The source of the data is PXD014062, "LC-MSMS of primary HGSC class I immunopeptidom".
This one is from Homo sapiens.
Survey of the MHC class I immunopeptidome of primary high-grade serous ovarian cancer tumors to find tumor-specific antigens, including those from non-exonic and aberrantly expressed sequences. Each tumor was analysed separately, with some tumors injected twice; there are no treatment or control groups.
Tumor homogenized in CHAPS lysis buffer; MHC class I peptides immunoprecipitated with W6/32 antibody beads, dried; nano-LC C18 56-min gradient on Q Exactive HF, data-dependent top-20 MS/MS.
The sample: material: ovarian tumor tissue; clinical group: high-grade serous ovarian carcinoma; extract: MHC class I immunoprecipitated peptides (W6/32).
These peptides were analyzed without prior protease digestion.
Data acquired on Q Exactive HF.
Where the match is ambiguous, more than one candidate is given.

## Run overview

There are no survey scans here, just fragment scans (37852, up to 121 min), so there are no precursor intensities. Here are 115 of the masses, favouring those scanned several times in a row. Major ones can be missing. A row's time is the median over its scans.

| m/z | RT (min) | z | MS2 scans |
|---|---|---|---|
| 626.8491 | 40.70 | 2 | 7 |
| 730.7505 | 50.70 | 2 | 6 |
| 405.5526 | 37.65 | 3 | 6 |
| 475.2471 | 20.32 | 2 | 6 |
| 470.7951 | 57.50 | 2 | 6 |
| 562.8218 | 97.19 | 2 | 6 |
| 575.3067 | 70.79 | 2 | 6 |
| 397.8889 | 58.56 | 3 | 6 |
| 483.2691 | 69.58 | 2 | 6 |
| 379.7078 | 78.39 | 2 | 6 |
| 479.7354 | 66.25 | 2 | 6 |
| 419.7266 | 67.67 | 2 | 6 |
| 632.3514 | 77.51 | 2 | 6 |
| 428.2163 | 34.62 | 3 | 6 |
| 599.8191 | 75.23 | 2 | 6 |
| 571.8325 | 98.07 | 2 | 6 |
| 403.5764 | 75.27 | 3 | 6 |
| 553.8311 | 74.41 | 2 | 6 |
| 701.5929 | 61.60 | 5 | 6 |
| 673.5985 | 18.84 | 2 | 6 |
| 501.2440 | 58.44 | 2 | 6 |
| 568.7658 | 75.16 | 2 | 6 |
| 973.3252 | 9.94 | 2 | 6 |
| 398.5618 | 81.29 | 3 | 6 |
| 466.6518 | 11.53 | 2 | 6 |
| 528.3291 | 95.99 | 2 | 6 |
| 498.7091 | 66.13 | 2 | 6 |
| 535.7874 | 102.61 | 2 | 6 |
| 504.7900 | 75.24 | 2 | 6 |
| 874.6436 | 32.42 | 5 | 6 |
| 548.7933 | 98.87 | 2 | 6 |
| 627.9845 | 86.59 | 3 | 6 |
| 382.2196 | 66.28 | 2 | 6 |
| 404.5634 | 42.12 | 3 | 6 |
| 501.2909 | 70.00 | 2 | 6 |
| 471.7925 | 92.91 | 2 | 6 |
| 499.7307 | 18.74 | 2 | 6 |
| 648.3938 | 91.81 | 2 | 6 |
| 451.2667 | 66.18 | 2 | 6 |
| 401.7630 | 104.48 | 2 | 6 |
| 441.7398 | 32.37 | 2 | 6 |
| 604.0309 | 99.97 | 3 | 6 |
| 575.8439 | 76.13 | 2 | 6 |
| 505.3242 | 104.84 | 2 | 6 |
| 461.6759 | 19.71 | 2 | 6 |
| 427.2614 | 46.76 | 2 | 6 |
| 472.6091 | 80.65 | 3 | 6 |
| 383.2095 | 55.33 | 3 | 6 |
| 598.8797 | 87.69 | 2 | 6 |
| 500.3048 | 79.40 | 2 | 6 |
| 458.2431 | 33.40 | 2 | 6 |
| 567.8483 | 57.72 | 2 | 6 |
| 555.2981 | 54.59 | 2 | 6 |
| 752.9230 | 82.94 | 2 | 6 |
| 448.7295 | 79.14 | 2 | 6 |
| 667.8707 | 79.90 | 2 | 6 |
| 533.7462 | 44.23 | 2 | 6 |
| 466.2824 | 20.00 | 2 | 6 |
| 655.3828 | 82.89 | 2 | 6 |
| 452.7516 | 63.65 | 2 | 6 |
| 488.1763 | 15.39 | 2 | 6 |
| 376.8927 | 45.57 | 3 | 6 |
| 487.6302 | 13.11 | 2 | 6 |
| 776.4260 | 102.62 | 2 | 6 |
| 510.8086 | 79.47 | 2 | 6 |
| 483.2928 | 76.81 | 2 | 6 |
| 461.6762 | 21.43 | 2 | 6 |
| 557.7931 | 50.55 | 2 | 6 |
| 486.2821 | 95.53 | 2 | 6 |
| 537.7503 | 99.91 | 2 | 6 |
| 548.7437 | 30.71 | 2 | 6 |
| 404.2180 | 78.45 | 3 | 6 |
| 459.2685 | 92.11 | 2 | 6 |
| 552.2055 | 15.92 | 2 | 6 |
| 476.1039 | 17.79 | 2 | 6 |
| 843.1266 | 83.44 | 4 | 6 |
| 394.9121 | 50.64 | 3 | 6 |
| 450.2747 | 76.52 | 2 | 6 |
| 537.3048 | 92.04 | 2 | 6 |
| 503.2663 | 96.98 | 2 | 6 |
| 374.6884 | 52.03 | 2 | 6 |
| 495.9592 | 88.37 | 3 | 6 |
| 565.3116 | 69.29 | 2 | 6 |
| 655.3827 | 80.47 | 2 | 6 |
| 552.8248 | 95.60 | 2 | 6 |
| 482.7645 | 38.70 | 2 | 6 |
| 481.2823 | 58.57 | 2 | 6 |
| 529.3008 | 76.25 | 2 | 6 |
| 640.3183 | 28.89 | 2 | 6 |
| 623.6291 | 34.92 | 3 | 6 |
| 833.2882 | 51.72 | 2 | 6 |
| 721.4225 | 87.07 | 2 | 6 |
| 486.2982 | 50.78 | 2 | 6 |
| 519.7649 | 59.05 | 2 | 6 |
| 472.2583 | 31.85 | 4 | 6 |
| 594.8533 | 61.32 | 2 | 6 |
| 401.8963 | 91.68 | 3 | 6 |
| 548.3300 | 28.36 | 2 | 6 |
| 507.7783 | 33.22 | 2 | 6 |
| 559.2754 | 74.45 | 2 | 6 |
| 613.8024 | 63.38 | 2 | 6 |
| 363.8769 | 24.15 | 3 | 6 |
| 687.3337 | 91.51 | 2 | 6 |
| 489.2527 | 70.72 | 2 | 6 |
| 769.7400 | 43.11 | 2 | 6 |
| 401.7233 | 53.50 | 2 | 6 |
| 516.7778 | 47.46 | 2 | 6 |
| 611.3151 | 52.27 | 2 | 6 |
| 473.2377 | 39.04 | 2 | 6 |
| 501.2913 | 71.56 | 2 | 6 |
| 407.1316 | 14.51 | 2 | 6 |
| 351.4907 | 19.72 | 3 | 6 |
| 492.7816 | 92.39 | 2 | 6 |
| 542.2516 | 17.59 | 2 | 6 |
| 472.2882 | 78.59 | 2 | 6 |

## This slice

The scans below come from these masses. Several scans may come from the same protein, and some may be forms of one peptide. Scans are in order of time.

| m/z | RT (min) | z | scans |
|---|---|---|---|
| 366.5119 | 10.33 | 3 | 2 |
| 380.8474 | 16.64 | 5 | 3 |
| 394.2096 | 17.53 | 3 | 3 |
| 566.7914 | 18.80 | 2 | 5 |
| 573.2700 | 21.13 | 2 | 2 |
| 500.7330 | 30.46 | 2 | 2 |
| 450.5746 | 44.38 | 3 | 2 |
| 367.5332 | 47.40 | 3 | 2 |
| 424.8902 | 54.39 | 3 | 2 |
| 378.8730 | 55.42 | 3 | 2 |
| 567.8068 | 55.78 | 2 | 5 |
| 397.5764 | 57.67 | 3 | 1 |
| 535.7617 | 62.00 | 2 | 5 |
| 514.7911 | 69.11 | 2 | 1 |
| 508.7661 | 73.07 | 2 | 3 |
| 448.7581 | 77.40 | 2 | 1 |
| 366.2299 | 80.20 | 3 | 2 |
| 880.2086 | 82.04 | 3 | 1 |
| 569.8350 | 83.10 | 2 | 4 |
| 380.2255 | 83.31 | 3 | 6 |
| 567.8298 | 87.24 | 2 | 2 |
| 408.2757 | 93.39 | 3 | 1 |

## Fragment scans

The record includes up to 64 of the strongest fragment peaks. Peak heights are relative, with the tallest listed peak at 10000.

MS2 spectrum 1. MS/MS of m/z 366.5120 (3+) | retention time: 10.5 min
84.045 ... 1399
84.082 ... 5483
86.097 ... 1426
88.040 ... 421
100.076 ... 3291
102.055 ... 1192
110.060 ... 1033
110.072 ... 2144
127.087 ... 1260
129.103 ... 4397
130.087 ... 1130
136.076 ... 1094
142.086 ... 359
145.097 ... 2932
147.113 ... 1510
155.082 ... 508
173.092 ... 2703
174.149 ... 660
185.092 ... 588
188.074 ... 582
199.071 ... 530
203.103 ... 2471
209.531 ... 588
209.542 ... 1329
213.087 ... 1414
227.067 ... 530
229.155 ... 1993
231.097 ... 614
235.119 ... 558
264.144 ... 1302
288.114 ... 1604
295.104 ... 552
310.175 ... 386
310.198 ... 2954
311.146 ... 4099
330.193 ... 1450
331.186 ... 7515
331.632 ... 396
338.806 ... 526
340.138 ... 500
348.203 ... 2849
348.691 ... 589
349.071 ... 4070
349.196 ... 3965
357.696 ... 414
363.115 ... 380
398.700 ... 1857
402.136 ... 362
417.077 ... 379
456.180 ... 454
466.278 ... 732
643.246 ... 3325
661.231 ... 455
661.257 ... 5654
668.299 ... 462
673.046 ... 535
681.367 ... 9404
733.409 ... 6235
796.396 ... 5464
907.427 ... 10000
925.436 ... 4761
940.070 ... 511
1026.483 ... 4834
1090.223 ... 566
Matches: {"ATEDSQRYK": "secure, 99%"}
Ion assignments:
imm. E-H2O: 84.05
imm. K-NH3: 84.08
imm. D: 88.04
imm. E: 102.06
y1-H2O+: 129.10
y1-NH3+: 130.09
imm. Y: 136.08
a2+: 145.10
y1+: 147.11
b2-H2O+: 155.08
b2+: 173.09
y2+: 310.18
y6++: 398.70
y3+: 466.28
y5+: 681.37
y6+: 796.40
y7-H2O+: 907.43
y7+: 925.44
y8+: 1026.48

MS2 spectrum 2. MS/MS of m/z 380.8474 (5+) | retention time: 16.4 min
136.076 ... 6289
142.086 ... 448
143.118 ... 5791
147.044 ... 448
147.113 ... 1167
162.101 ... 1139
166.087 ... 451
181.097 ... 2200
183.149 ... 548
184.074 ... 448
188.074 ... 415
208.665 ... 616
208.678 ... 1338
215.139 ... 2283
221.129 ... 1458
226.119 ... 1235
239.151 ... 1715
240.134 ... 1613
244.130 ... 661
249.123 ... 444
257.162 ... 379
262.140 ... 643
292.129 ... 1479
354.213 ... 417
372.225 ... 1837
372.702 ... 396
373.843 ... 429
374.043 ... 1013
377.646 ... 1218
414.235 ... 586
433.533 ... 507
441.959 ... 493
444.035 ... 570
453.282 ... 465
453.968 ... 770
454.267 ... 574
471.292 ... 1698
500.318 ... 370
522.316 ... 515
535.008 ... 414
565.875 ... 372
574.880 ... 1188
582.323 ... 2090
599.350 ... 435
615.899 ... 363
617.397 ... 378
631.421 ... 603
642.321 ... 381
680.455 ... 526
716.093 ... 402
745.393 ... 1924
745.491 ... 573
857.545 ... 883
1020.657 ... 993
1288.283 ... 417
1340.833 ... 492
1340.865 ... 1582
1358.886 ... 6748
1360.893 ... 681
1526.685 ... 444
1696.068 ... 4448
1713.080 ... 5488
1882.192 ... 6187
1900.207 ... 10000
Matches: {"GLKDKPLKFKKVKKDK": "secure, 99%"}
Ion assignments:
a2+: 143.12
y1+: 147.11
y2-H2O+: 244.13
y2+: 262.14
y3-H2O+: 372.23
b4+: 414.24
internal DKPL: 454.27
internal VKKD: 471.29
y4-H2O+: 500.32
y9-H2O++: 565.88
y9++: 574.88
y5+: 617.40
y10++: 631.42
y6+: 745.49
y8+: 1020.66
y11+: 1358.89
y14-NH3+: 1713.08
precursor+: 1900.21

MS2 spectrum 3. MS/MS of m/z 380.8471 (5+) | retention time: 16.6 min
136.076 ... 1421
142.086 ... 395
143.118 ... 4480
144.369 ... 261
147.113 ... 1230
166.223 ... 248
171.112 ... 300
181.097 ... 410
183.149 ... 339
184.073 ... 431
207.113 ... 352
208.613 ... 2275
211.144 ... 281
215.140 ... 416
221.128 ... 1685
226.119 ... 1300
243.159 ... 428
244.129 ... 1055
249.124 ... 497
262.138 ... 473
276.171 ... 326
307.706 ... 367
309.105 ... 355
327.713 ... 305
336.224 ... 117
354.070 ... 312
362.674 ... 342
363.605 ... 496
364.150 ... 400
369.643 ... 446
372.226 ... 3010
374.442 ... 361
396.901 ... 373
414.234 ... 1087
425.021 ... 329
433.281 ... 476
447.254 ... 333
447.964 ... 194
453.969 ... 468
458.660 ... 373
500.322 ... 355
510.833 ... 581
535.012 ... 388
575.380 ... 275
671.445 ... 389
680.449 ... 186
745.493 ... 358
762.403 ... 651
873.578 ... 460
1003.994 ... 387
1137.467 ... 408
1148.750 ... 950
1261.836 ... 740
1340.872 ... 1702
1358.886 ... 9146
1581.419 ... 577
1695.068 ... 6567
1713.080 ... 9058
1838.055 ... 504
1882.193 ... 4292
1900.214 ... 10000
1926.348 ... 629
Same precursor as scan 2 and at about the same time. Recurring here: that scan's b4+, y1+, y2+, y6+ and y11+.
Matches: {"GLKDKPLKFKKVKKDK": "secure, 99%"}
Ion assignments:
a2+: 143.12
y1+: 147.11
b2+: 171.11
internal PL-CO: 183.15
internal PL: 211.14
y2-H2O+: 244.13
y2+: 262.14
internal KF: 276.17
y3-H2O+: 372.23
b4+: 414.23
y4-H2O+: 500.32
y8++: 510.83
y6+: 745.49
y9+: 1148.75
y10+: 1261.84
y11-H2O+: 1340.87
y11+: 1358.89
y14-NH3+: 1713.08
precursor+: 1900.21

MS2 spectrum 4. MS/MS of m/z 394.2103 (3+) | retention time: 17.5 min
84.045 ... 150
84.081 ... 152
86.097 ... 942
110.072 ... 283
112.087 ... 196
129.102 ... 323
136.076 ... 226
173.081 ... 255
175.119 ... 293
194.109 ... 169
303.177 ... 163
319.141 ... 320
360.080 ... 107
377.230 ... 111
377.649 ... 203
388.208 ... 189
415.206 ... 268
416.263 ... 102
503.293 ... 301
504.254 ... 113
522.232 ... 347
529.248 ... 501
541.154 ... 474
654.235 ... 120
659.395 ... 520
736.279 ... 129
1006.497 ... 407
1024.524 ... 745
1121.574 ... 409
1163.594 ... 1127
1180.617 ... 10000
Matches: {"RSYDRSLQR": "secure, 99%"}
Ion assignments:
imm. Q-NH3: 84.05
imm. L/I: 86.10
imm. R-NH3: 112.09
imm. Y: 136.08
y1+: 175.12
y2+: 303.18
precursor-H2O+++: 388.21
y3+: 416.26
y4+: 503.29
y8-NH3++: 504.25
b4+: 522.23
y5+: 659.40
b8+: 1006.50
y8+: 1024.52
precursor+: 1180.62

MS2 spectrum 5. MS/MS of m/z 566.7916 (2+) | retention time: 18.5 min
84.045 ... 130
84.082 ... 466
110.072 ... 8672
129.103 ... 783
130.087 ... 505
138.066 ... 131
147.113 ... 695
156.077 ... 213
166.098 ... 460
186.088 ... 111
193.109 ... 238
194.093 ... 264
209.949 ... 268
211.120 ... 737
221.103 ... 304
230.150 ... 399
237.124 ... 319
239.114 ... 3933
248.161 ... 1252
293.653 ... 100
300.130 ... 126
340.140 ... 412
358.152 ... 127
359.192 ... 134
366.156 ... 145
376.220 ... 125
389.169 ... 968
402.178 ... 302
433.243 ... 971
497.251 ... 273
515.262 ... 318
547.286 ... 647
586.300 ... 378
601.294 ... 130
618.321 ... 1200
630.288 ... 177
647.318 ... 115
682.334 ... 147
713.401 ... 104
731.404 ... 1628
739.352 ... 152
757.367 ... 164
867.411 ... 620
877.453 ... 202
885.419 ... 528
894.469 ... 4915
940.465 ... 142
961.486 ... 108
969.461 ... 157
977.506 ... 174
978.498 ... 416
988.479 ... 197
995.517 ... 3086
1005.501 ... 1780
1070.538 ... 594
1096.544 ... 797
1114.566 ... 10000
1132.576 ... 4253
Matches: {"HTYLANGQTK": "secure, 99%"}
Ion assignments:
imm. Q-NH3: 84.05
imm. K-NH3: 84.08
imm. H: 110.07
y1-H2O+: 129.10
y1-NH3+: 130.09
y1+: 147.11
internal AN: 186.09
a2+: 211.12
b2-H2O+: 221.10
y2-H2O+: 230.15
b2+: 239.11
y2+: 248.16
b5++: 293.65
internal NGQ: 300.13
y3-NH3+: 359.19
y3+: 376.22
b3+: 402.18
y4+: 433.24
b4-H2O+: 497.25
b4+: 515.26
y5+: 547.29
b5+: 586.30
y6-NH3+: 601.29
y6+: 618.32
b6-H2O+: 682.33
y7-H2O+: 713.40
y7+: 731.40
b7-H2O+: 739.35
b7+: 757.37
b8-H2O+: 867.41
b8+: 885.42
y8+: 894.47
y9-H2O+: 977.51
y9-NH3+: 978.50
y9+: 995.52
precursor+: 1132.58

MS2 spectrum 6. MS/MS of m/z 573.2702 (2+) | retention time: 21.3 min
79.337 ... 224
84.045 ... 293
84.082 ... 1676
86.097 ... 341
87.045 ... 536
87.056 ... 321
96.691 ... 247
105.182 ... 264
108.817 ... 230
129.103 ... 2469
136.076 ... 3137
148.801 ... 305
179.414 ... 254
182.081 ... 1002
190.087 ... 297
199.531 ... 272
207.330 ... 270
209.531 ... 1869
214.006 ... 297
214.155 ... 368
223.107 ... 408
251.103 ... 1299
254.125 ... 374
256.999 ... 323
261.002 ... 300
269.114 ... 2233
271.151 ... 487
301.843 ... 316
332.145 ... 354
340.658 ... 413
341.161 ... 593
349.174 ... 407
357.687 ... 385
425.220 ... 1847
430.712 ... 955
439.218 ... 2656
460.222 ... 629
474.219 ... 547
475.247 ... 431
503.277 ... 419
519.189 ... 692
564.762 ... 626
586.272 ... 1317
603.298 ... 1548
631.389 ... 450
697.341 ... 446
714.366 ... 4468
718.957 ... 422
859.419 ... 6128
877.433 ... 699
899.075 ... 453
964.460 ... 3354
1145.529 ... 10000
Matches: {"NRSNNKYSY": "secure, 99%"}
Ion assignments:
imm. K-NH3: 84.08
a1+: 87.06
imm. Y: 136.08
y1+: 182.08
y2-H2O+: 251.10
b2-NH3+: 254.13
y2+: 269.11
b2+: 271.15
b3-NH3+: 341.16
b6-NH3++: 349.17
b6++: 357.69
b7++: 439.22
b8-NH3++: 474.22
precursor-NH3++: 564.76
b5+: 586.27
b6-NH3+: 697.34
b6+: 714.37
b7-H2O+: 859.42
b7+: 877.43
b8+: 964.46
precursor+: 1145.53

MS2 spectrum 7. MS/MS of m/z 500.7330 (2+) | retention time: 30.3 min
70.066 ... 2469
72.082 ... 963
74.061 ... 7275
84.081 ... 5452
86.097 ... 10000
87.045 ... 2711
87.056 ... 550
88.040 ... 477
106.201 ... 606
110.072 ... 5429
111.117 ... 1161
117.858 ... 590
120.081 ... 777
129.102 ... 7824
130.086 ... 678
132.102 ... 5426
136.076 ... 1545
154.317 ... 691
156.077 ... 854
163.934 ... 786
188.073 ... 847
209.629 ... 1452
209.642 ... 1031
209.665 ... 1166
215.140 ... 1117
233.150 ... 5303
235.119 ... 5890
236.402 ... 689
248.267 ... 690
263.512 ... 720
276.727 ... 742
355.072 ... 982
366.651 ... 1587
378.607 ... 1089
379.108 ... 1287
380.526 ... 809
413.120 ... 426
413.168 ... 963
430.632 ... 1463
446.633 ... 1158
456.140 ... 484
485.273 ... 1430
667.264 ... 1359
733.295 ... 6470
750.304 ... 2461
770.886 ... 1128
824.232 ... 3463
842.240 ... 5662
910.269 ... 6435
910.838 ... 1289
Matches: no confident match

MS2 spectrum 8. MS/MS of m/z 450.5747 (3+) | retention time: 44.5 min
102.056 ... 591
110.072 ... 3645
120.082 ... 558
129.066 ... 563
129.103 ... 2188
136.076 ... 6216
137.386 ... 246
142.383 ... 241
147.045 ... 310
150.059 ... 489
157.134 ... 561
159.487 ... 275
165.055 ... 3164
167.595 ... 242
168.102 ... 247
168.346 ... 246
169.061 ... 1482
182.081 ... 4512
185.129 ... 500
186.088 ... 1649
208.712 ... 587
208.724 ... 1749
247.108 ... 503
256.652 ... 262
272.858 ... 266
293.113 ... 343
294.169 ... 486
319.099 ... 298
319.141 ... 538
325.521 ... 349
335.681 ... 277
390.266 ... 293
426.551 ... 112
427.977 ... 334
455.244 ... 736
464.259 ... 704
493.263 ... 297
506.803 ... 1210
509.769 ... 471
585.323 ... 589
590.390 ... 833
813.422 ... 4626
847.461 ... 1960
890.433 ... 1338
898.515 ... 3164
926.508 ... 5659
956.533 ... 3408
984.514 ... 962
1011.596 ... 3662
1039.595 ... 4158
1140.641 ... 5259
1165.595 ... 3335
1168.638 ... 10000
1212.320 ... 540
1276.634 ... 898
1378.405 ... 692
Matches: {"HRHRPELIEY": "probable, 95%"}
Ion assignments:
imm. E: 102.06
imm. H: 110.07
imm. Y: 136.08
y1+: 182.08
y2-H2O+: 293.11
b2+: 294.17
b7-NH3++: 455.24
b6+: 813.42
a7+: 898.52
b7+: 926.51
a8+: 1011.60
b8+: 1039.60
a9+: 1140.64
b9+: 1168.64

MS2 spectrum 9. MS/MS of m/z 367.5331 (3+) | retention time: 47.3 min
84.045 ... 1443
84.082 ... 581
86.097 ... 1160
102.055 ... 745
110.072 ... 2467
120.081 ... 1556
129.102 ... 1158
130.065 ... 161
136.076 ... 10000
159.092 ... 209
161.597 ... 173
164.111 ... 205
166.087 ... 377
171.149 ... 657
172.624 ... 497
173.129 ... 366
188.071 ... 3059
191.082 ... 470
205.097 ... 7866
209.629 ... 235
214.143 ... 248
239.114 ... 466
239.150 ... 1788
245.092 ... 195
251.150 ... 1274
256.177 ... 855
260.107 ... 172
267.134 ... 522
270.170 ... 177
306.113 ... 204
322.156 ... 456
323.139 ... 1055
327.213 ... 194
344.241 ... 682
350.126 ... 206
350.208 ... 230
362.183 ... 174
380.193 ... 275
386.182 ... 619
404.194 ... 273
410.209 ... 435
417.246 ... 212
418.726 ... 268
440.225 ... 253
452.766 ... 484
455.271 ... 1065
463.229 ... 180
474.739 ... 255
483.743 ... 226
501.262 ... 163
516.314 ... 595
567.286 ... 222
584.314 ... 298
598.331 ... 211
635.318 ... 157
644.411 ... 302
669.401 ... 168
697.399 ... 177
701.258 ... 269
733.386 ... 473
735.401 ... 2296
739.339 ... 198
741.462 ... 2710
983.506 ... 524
Matches: {"VRAQELHTF": "secure, 99%"}
Ion assignments:
imm. E-H2O: 84.05
imm. L/I: 86.10
imm. E: 102.06
imm. H: 110.07
b2-NH3++: 120.08
b3++: 164.11
y1+: 166.09
b2-NH3+: 239.15
b2+: 256.18
y2+: 267.13
b3+: 327.21
internal ELH-H2O: 362.18
internal ELH: 380.19
y3-H2O+: 386.18
y3+: 404.19
b4+: 455.27
y8++: 501.26
b5-NH3+: 567.29
b5+: 584.31
a6+: 669.40
b6+: 697.40
y8-H2O+: 983.51
Apparently also in the isolation window: VVYPKVIER, 3+, precursor 368.23. Ions: y3+ 417.25, y4+ 516.31, y5+ 644.41, y6+ 741.46

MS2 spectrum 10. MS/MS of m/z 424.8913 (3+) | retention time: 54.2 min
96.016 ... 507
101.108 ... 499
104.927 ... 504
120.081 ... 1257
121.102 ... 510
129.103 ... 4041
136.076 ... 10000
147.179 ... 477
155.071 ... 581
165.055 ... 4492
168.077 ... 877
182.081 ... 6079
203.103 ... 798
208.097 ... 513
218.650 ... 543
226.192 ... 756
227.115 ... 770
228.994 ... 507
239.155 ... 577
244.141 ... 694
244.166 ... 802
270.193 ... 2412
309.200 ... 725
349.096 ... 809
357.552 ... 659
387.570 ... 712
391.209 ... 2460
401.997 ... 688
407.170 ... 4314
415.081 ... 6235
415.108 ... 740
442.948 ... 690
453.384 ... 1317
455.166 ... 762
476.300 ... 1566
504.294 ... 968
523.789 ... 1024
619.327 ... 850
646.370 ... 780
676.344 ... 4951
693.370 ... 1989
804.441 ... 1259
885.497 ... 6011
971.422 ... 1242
Matches: {"SRFLGDKVTSY": "secure, 99%"}
Ion assignments:
imm. K: 101.11
imm. F: 120.08
imm. Y: 136.08
y1+: 182.08
b2-NH3+: 227.12
b2+: 244.14
b3+: 391.21
a4+: 476.30
b4+: 504.29
b6+: 676.34
b7+: 804.44
b8-H2O+: 885.50

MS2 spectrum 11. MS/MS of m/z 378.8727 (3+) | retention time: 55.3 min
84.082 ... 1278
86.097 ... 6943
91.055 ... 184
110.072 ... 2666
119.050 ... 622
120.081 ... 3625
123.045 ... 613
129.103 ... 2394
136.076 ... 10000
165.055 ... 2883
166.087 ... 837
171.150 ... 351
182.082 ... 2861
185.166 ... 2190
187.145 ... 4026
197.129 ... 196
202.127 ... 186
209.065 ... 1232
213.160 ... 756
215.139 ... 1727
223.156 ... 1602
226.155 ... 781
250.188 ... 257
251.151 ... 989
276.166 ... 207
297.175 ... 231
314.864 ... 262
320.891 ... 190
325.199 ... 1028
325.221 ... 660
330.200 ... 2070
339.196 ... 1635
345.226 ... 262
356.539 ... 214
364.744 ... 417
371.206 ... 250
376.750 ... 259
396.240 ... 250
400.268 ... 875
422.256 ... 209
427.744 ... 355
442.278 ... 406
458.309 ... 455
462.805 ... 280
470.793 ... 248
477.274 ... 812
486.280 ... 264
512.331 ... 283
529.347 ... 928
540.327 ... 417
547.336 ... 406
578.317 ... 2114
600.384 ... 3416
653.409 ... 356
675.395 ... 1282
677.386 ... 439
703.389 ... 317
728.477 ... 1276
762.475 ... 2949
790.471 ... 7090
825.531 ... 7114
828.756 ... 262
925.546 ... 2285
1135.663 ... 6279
Matches: {"HINGRVLYY": "secure, 99%"}
Ion assignments:
imm. L/I: 86.10
imm. H: 110.07
imm. Y: 136.08
y1+: 182.08
a2+: 223.16
b2+: 251.15
b6++: 339.20
b8++: 477.27
b5+: 578.32
b6+: 677.39
a7+: 762.48
b7+: 790.47
Apparently also in the isolation window: IVVPKAAIVAR, 3+, precursor 379.59. Ions: b2+ 213.16, y3+ 345.23, y4+ 458.31, y5+ 529.35, y6+ 600.38, y7+ 728.48, y8+ 825.53

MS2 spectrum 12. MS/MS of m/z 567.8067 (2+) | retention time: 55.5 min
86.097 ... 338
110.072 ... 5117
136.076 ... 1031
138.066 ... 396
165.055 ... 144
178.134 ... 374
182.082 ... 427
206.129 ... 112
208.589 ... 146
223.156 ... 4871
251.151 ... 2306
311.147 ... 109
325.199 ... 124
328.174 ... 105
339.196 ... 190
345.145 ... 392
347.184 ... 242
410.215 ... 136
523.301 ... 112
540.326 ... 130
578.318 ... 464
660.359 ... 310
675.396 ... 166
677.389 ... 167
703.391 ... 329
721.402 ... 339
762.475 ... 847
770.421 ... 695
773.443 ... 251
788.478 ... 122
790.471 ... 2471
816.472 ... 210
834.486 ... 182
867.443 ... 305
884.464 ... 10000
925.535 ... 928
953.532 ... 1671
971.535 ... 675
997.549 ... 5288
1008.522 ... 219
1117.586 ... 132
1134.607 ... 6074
Same neutral mass as scan 11, in a different charge state and at about the same time. Recurring here: scan 11's b2+, b5+, b6+, b6++, b7+ and y1+.
Matches: {"HINGRVLYY": "secure, 99%"}
Ion assignments:
imm. L/I: 86.10
imm. H: 110.07
imm. Y: 136.08
y1+: 182.08
a2+: 223.16
b2+: 251.15
internal NGR: 328.17
b6++: 339.20
y2+: 345.15
b3-H2O+: 347.18
b5+: 578.32
b6-NH3+: 660.36
b6+: 677.39
a7+: 762.48
y6+: 770.42
b7-NH3+: 773.44
b7+: 790.47
y7-NH3+: 867.44
y7+: 884.46
a8+: 925.54
b8+: 953.53
y8+: 997.55
precursor+: 1134.61

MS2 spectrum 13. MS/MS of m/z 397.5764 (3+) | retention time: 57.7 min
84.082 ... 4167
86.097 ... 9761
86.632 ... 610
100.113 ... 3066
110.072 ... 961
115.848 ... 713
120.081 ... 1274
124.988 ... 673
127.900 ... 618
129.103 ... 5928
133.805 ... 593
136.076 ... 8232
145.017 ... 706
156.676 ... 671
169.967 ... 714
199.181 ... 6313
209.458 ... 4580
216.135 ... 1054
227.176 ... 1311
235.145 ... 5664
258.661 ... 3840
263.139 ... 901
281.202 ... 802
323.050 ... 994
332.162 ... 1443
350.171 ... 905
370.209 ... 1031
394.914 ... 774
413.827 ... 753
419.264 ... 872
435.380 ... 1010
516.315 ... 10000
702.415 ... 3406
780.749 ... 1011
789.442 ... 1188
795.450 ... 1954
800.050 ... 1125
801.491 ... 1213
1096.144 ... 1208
Matches: {"LIYVSVPGSKK": "secure, 99%"}
Ion assignments:
imm. K-NH3: 84.08
imm. L/I: 86.10
y1-H2O+: 129.10
imm. Y: 136.08
a2+: 199.18
internal SK: 216.14
b2+: 227.18
internal YV-CO: 235.15
y5++: 258.66
internal YV: 263.14
internal YVS-H2O: 332.16
internal YVS: 350.17
internal PGSK: 370.21
y4+: 419.26
y5+: 516.32
y7+: 702.42
y8+: 801.49

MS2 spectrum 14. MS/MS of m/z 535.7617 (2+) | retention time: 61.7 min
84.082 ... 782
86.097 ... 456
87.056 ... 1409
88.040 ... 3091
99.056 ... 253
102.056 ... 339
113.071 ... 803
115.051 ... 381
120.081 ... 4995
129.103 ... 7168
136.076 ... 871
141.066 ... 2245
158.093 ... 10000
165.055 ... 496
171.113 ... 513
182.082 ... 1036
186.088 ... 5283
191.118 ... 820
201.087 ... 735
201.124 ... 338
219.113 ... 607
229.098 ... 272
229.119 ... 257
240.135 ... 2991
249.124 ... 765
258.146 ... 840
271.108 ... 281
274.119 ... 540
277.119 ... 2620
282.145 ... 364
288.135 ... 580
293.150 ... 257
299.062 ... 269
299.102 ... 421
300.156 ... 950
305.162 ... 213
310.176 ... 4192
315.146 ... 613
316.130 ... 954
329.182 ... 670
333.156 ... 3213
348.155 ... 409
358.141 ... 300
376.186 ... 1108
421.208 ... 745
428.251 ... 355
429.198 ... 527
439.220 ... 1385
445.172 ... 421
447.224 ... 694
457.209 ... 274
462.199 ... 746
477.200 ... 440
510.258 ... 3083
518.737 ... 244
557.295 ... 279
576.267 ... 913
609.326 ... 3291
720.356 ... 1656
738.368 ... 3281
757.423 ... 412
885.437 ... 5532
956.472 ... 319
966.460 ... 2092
Matches: {"NAFEVAEKY": "secure, 99%"}
Ion assignments:
imm. K-NH3: 84.08
a1+: 87.06
imm. E: 102.06
imm. F: 120.08
imm. Y: 136.08
a2+: 158.09
internal VA: 171.11
y1+: 182.08
b2+: 186.09
internal AF-CO: 191.12
internal AE: 201.09
internal EV-CO: 201.12
internal AF: 219.11
internal EV: 229.12
internal EK-H2O: 240.14
internal FE-CO: 249.12
internal EK: 258.15
internal FE: 277.12
internal EVA-H2O: 282.15
y2-NH3+: 293.15
internal EVA: 300.16
y2+: 310.18
b3-H2O+: 315.15
b3-NH3+: 316.13
internal AEK: 329.18
b3+: 333.16
internal AFE: 348.16
internal FEV: 376.19
y3-H2O+: 421.21
internal VAEK: 428.25
internal EVAE: 429.20
y3+: 439.22
b4-NH3+: 445.17
internal AFEV: 447.22
b4+: 462.20
y4+: 510.26
y5+: 609.33
y6-H2O+: 720.36
y6+: 738.37
y7+: 885.44
y8+: 956.47

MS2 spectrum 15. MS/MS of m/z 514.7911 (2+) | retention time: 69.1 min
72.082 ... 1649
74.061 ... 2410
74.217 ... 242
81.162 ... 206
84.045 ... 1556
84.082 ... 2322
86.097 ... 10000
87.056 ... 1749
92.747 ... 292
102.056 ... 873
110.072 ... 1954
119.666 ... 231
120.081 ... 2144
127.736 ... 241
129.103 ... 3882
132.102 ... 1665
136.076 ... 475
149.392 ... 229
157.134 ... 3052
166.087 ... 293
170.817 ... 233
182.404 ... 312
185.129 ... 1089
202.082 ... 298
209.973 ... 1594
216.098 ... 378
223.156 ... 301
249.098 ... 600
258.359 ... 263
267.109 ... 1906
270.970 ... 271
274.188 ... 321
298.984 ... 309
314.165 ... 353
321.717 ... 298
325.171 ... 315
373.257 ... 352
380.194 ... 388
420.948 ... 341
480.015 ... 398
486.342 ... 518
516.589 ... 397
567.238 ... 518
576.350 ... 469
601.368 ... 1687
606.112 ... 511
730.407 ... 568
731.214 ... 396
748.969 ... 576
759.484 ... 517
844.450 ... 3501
Matches: {"ALNEDIVRV": "secure, 99%"}
Ion assignments:
imm. V: 72.08
imm. E-H2O: 84.05
imm. L/I: 86.10
imm. N: 87.06
imm. E: 102.06
a2+: 157.13
b2+: 185.13
y2+: 274.19
y3+: 373.26
y4+: 486.34
y5+: 601.37
y6+: 730.41
y7+: 844.45

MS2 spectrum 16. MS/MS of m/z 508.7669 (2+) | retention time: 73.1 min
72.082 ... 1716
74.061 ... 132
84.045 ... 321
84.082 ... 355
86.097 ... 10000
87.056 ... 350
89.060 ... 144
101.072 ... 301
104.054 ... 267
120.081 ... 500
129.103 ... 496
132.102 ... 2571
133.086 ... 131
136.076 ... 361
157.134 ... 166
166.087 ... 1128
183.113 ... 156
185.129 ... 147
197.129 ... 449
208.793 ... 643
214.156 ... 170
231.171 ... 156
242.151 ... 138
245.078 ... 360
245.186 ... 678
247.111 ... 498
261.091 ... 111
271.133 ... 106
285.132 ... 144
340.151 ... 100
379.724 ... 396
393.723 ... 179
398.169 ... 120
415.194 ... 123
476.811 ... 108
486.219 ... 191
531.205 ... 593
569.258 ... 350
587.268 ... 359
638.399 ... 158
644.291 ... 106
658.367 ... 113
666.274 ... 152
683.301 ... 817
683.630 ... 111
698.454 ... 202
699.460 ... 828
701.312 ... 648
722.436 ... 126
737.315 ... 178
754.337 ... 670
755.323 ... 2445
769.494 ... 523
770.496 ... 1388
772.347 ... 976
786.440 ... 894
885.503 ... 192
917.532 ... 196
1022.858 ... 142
Matches: {"QLDETNALL": "secure, 99%"}
Ion assignments:
imm. T: 74.06
imm. E-H2O: 84.05
imm. L/I: 86.10
imm. N: 87.06
a1+: 101.07
y1+: 132.10
internal AL-CO: 157.13
internal AL: 185.13
a2+: 214.16
b2+: 242.15
internal DE: 245.08
y2+: 245.19
b3-NH3+: 340.15
b4+: 486.22
b5-H2O+: 569.26
b5+: 587.27
b6-H2O+: 683.30
b6+: 701.31
b7-H2O+: 754.34
b7-NH3+: 755.32
b7+: 772.35

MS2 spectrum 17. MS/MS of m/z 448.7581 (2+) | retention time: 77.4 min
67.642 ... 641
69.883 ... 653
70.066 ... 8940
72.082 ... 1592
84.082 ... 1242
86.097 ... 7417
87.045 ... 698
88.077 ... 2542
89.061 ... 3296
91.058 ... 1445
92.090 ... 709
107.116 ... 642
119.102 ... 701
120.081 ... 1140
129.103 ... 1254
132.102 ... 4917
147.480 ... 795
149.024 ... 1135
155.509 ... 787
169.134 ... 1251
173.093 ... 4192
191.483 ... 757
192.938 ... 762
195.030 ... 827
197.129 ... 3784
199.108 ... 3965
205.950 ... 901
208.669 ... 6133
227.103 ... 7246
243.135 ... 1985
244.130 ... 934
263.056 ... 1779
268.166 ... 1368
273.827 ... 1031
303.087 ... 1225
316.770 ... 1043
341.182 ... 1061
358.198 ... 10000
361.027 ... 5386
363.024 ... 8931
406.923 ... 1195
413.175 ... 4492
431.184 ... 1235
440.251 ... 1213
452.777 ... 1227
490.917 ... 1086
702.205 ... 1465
Matches: {"TAAPVVPEL": "secure, 99%"}
Ion assignments:
imm. P: 70.07
imm. V: 72.08
imm. L/I: 86.10
y1+: 132.10
b2+: 173.09
y2-H2O+: 243.14
b3+: 244.13
internal APV: 268.17
b4+: 341.18
y3+: 358.20
b5+: 440.25

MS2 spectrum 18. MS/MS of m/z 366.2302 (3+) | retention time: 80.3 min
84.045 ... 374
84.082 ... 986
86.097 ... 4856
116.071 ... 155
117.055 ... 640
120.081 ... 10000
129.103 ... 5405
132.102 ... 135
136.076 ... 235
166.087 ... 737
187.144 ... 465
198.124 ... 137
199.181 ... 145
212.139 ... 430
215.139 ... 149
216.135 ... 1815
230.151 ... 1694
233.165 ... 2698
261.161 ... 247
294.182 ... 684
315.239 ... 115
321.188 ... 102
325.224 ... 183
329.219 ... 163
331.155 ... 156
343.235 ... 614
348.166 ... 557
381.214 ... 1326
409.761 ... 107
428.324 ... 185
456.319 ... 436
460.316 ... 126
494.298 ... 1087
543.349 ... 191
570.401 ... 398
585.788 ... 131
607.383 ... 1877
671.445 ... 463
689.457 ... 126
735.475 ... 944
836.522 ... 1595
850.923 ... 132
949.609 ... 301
Matches: {"FITKIISKF": "secure, 99%"}
Ion assignments:
imm. K-NH3: 84.08
imm. L/I: 86.10
imm. F: 120.08
y1+: 166.09
internal IT-CO: 187.14
internal SK-H2O: 198.12
internal TK-H2O: 212.14
internal IT: 215.14
internal SK: 216.14
internal TK: 230.15
a2+: 233.17
b2+: 261.16
y2+: 294.18
internal ITK-H2O: 325.22
internal ISK: 329.22
internal ITK: 343.24
y3+: 381.21
y7-H2O++: 409.76
internal ITKI: 456.32
y4+: 494.30
y5+: 607.38
y6+: 735.48
y7+: 836.52
y8+: 949.61

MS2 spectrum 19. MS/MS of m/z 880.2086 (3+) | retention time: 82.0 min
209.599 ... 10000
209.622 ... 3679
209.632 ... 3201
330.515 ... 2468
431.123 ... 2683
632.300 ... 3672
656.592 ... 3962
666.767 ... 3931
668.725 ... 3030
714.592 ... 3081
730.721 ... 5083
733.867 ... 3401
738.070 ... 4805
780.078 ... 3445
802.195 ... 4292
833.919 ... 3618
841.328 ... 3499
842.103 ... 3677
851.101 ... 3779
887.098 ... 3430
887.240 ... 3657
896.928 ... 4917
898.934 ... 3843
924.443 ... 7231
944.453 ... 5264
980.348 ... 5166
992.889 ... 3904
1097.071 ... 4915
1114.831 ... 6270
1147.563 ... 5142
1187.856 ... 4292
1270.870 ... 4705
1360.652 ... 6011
Matches: no reliable match

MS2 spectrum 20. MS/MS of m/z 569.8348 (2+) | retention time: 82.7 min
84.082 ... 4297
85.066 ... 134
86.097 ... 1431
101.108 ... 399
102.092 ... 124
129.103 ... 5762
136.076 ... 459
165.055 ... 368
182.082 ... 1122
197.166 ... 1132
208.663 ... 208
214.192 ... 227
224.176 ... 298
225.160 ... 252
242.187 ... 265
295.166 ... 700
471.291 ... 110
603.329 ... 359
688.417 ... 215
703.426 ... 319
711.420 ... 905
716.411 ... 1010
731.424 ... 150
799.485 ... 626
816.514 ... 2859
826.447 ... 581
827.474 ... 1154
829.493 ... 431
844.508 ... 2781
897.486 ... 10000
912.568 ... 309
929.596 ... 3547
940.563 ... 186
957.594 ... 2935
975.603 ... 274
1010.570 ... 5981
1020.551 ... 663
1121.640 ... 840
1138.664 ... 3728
Matches: {"KIADRFLLY": "secure, 99%"}
Ion assignments:
imm. K-NH3: 84.08
imm. L/I: 86.10
a1+: 101.11
imm. Y: 136.08
y1+: 182.08
a2+: 214.19
b2-H2O+: 224.18
b2-NH3+: 225.16
b2+: 242.19
y2+: 295.17
a6+: 703.43
y5+: 711.42
b6+: 731.42
a7+: 816.51
y6+: 826.45
b7-NH3+: 827.47
b7+: 844.51
y7+: 897.49
a8+: 929.60
b8-NH3+: 940.56
b8+: 957.59
y8+: 1010.57
precursor+: 1138.66

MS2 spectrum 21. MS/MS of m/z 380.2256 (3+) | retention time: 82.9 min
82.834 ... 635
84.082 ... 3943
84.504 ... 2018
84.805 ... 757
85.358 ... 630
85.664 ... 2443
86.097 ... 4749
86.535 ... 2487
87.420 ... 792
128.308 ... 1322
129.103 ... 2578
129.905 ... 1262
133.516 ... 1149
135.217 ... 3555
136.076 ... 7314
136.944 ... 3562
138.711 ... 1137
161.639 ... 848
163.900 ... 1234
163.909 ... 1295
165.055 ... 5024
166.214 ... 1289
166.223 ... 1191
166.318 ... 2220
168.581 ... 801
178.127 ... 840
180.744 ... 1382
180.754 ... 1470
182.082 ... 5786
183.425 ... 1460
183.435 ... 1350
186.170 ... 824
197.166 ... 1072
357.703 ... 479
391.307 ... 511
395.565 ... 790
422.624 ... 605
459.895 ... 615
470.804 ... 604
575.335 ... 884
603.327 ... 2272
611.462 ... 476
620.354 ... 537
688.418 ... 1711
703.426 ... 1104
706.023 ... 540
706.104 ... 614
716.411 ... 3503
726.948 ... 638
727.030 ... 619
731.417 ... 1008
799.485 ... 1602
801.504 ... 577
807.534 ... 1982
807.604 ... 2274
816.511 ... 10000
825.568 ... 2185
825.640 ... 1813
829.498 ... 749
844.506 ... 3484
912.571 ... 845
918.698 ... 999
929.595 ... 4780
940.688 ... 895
The same neutral mass as scan 20, at another charge and at about the same time. Recurring here: scan 20's b6+, b7+ and y1+.
Matches: {"KIADRFLLY": "probable, 90%"}
Ion assignments:
imm. K-NH3: 84.08
imm. L/I: 86.10
imm. Y: 136.08
y1+: 182.08
b6-NH3++: 357.70
a6+: 703.43
b6+: 731.42
a7+: 816.51
b7+: 844.51

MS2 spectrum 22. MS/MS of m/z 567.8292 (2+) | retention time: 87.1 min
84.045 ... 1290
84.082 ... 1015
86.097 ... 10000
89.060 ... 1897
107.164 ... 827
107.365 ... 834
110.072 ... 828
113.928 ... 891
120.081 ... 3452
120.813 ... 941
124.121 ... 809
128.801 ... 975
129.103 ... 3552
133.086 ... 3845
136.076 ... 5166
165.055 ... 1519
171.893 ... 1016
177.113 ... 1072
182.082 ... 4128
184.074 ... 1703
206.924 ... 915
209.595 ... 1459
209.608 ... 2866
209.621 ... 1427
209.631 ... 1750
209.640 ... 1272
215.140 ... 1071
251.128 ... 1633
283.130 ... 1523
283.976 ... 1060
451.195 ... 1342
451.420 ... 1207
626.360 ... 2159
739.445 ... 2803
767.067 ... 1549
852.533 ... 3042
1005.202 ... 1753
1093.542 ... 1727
Matches: {"ERLQVLLTY": "secure, 99%"}
Ion assignments:
imm. E-H2O: 84.05
imm. L/I: 86.10
imm. Y: 136.08
y1+: 182.08
y2+: 283.13
b5+: 626.36
b6+: 739.45
b7+: 852.53

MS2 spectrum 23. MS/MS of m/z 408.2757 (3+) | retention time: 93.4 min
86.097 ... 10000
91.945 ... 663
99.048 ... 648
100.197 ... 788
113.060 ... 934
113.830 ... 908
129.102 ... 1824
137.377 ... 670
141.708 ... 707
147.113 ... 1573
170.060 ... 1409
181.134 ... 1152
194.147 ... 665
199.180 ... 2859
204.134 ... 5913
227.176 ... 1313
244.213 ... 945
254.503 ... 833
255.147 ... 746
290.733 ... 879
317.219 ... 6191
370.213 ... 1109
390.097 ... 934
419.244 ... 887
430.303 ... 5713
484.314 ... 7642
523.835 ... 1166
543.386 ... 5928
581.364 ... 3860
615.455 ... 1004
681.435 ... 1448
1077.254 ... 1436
Matches: {"KLLEPVLLLGK": "secure, 99%"}
Ion assignments:
imm. L/I: 86.10
y1-H2O+: 129.10
y1+: 147.11
internal LL-CO: 199.18
y2+: 204.13
internal LL: 227.18
y3+: 317.22
y4+: 430.30
b4+: 484.31
y5+: 543.39
b5+: 581.36

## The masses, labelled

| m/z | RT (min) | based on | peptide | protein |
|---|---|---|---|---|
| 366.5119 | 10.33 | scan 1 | ATEDSQRYK | YPEL5 |
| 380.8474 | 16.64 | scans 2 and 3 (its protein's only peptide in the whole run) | GLKDKPLKFKKVKKDK | MECP2 (rests on one peptide) |
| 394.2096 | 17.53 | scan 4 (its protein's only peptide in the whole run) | RSYDRSLQR | RUSC2 (rests on one peptide) |
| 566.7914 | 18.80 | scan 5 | HTYLANGQTK | TXNIP |
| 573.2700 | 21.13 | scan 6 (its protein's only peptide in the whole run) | NRSNNKYSY | KCTD13 (or a close relative) (rests on one peptide) |
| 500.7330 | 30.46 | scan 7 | not assigned | - |
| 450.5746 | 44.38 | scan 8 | HRHRPELIEY | ACTN4 |
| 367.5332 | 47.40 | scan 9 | VRAQELHTF | FAU |
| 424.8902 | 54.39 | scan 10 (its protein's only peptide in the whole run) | SRFLGDKVTSY | HSPG2 (rests on one peptide) |
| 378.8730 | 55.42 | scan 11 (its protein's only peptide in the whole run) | HINGRVLYY | LAMB3 (rests on one peptide) |
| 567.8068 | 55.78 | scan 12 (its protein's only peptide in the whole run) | HINGRVLYY | LAMB3 (rests on one peptide) |
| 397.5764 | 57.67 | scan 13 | LIYVSVPGSKK | TXNIP |
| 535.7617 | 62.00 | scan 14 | NAFEVAEKY | ACTN4 |
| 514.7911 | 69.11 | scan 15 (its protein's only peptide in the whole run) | ALNEDIVRV | KIF7 (rests on one peptide) |
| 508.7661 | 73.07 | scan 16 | QLDETNALL | ROCK2 |
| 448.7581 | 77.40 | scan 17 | TAAPVVPEL | ROCK2 |
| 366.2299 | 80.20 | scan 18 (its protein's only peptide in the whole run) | FITKIISKF | TANC1 (rests on one peptide) |
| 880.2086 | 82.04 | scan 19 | not assigned | - |
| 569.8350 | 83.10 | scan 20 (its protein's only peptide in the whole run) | KIADRFLLY | LMO4 (rests on one peptide) |
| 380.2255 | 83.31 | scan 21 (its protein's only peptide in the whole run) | KIADRFLLY | LMO4 (rests on one peptide) |
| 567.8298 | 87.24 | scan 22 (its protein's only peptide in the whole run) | ERLQVLLTY | RNPEP (rests on one peptide) |
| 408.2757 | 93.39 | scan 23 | KLLEPVLLLGK | RPS16 |

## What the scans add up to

- Scans 5 and 13: 2 peptides of Thioredoxin-interacting protein (TXNIP, Q9H3M7). These scans cover residues 219-228 and 277-287 of its 391 residues.
- Scans 8 and 14: 2 peptides of Alpha-actinin-4 (ACTN4, O43707). These scans cover residues 203-212 and 226-234 of its 911 residues.
- Scans 16 and 17: 2 peptides of Rho-associated protein kinase 2 (ROCK2, O75116). These scans cover residues 367-375 and 563-571 of its 1388 residues.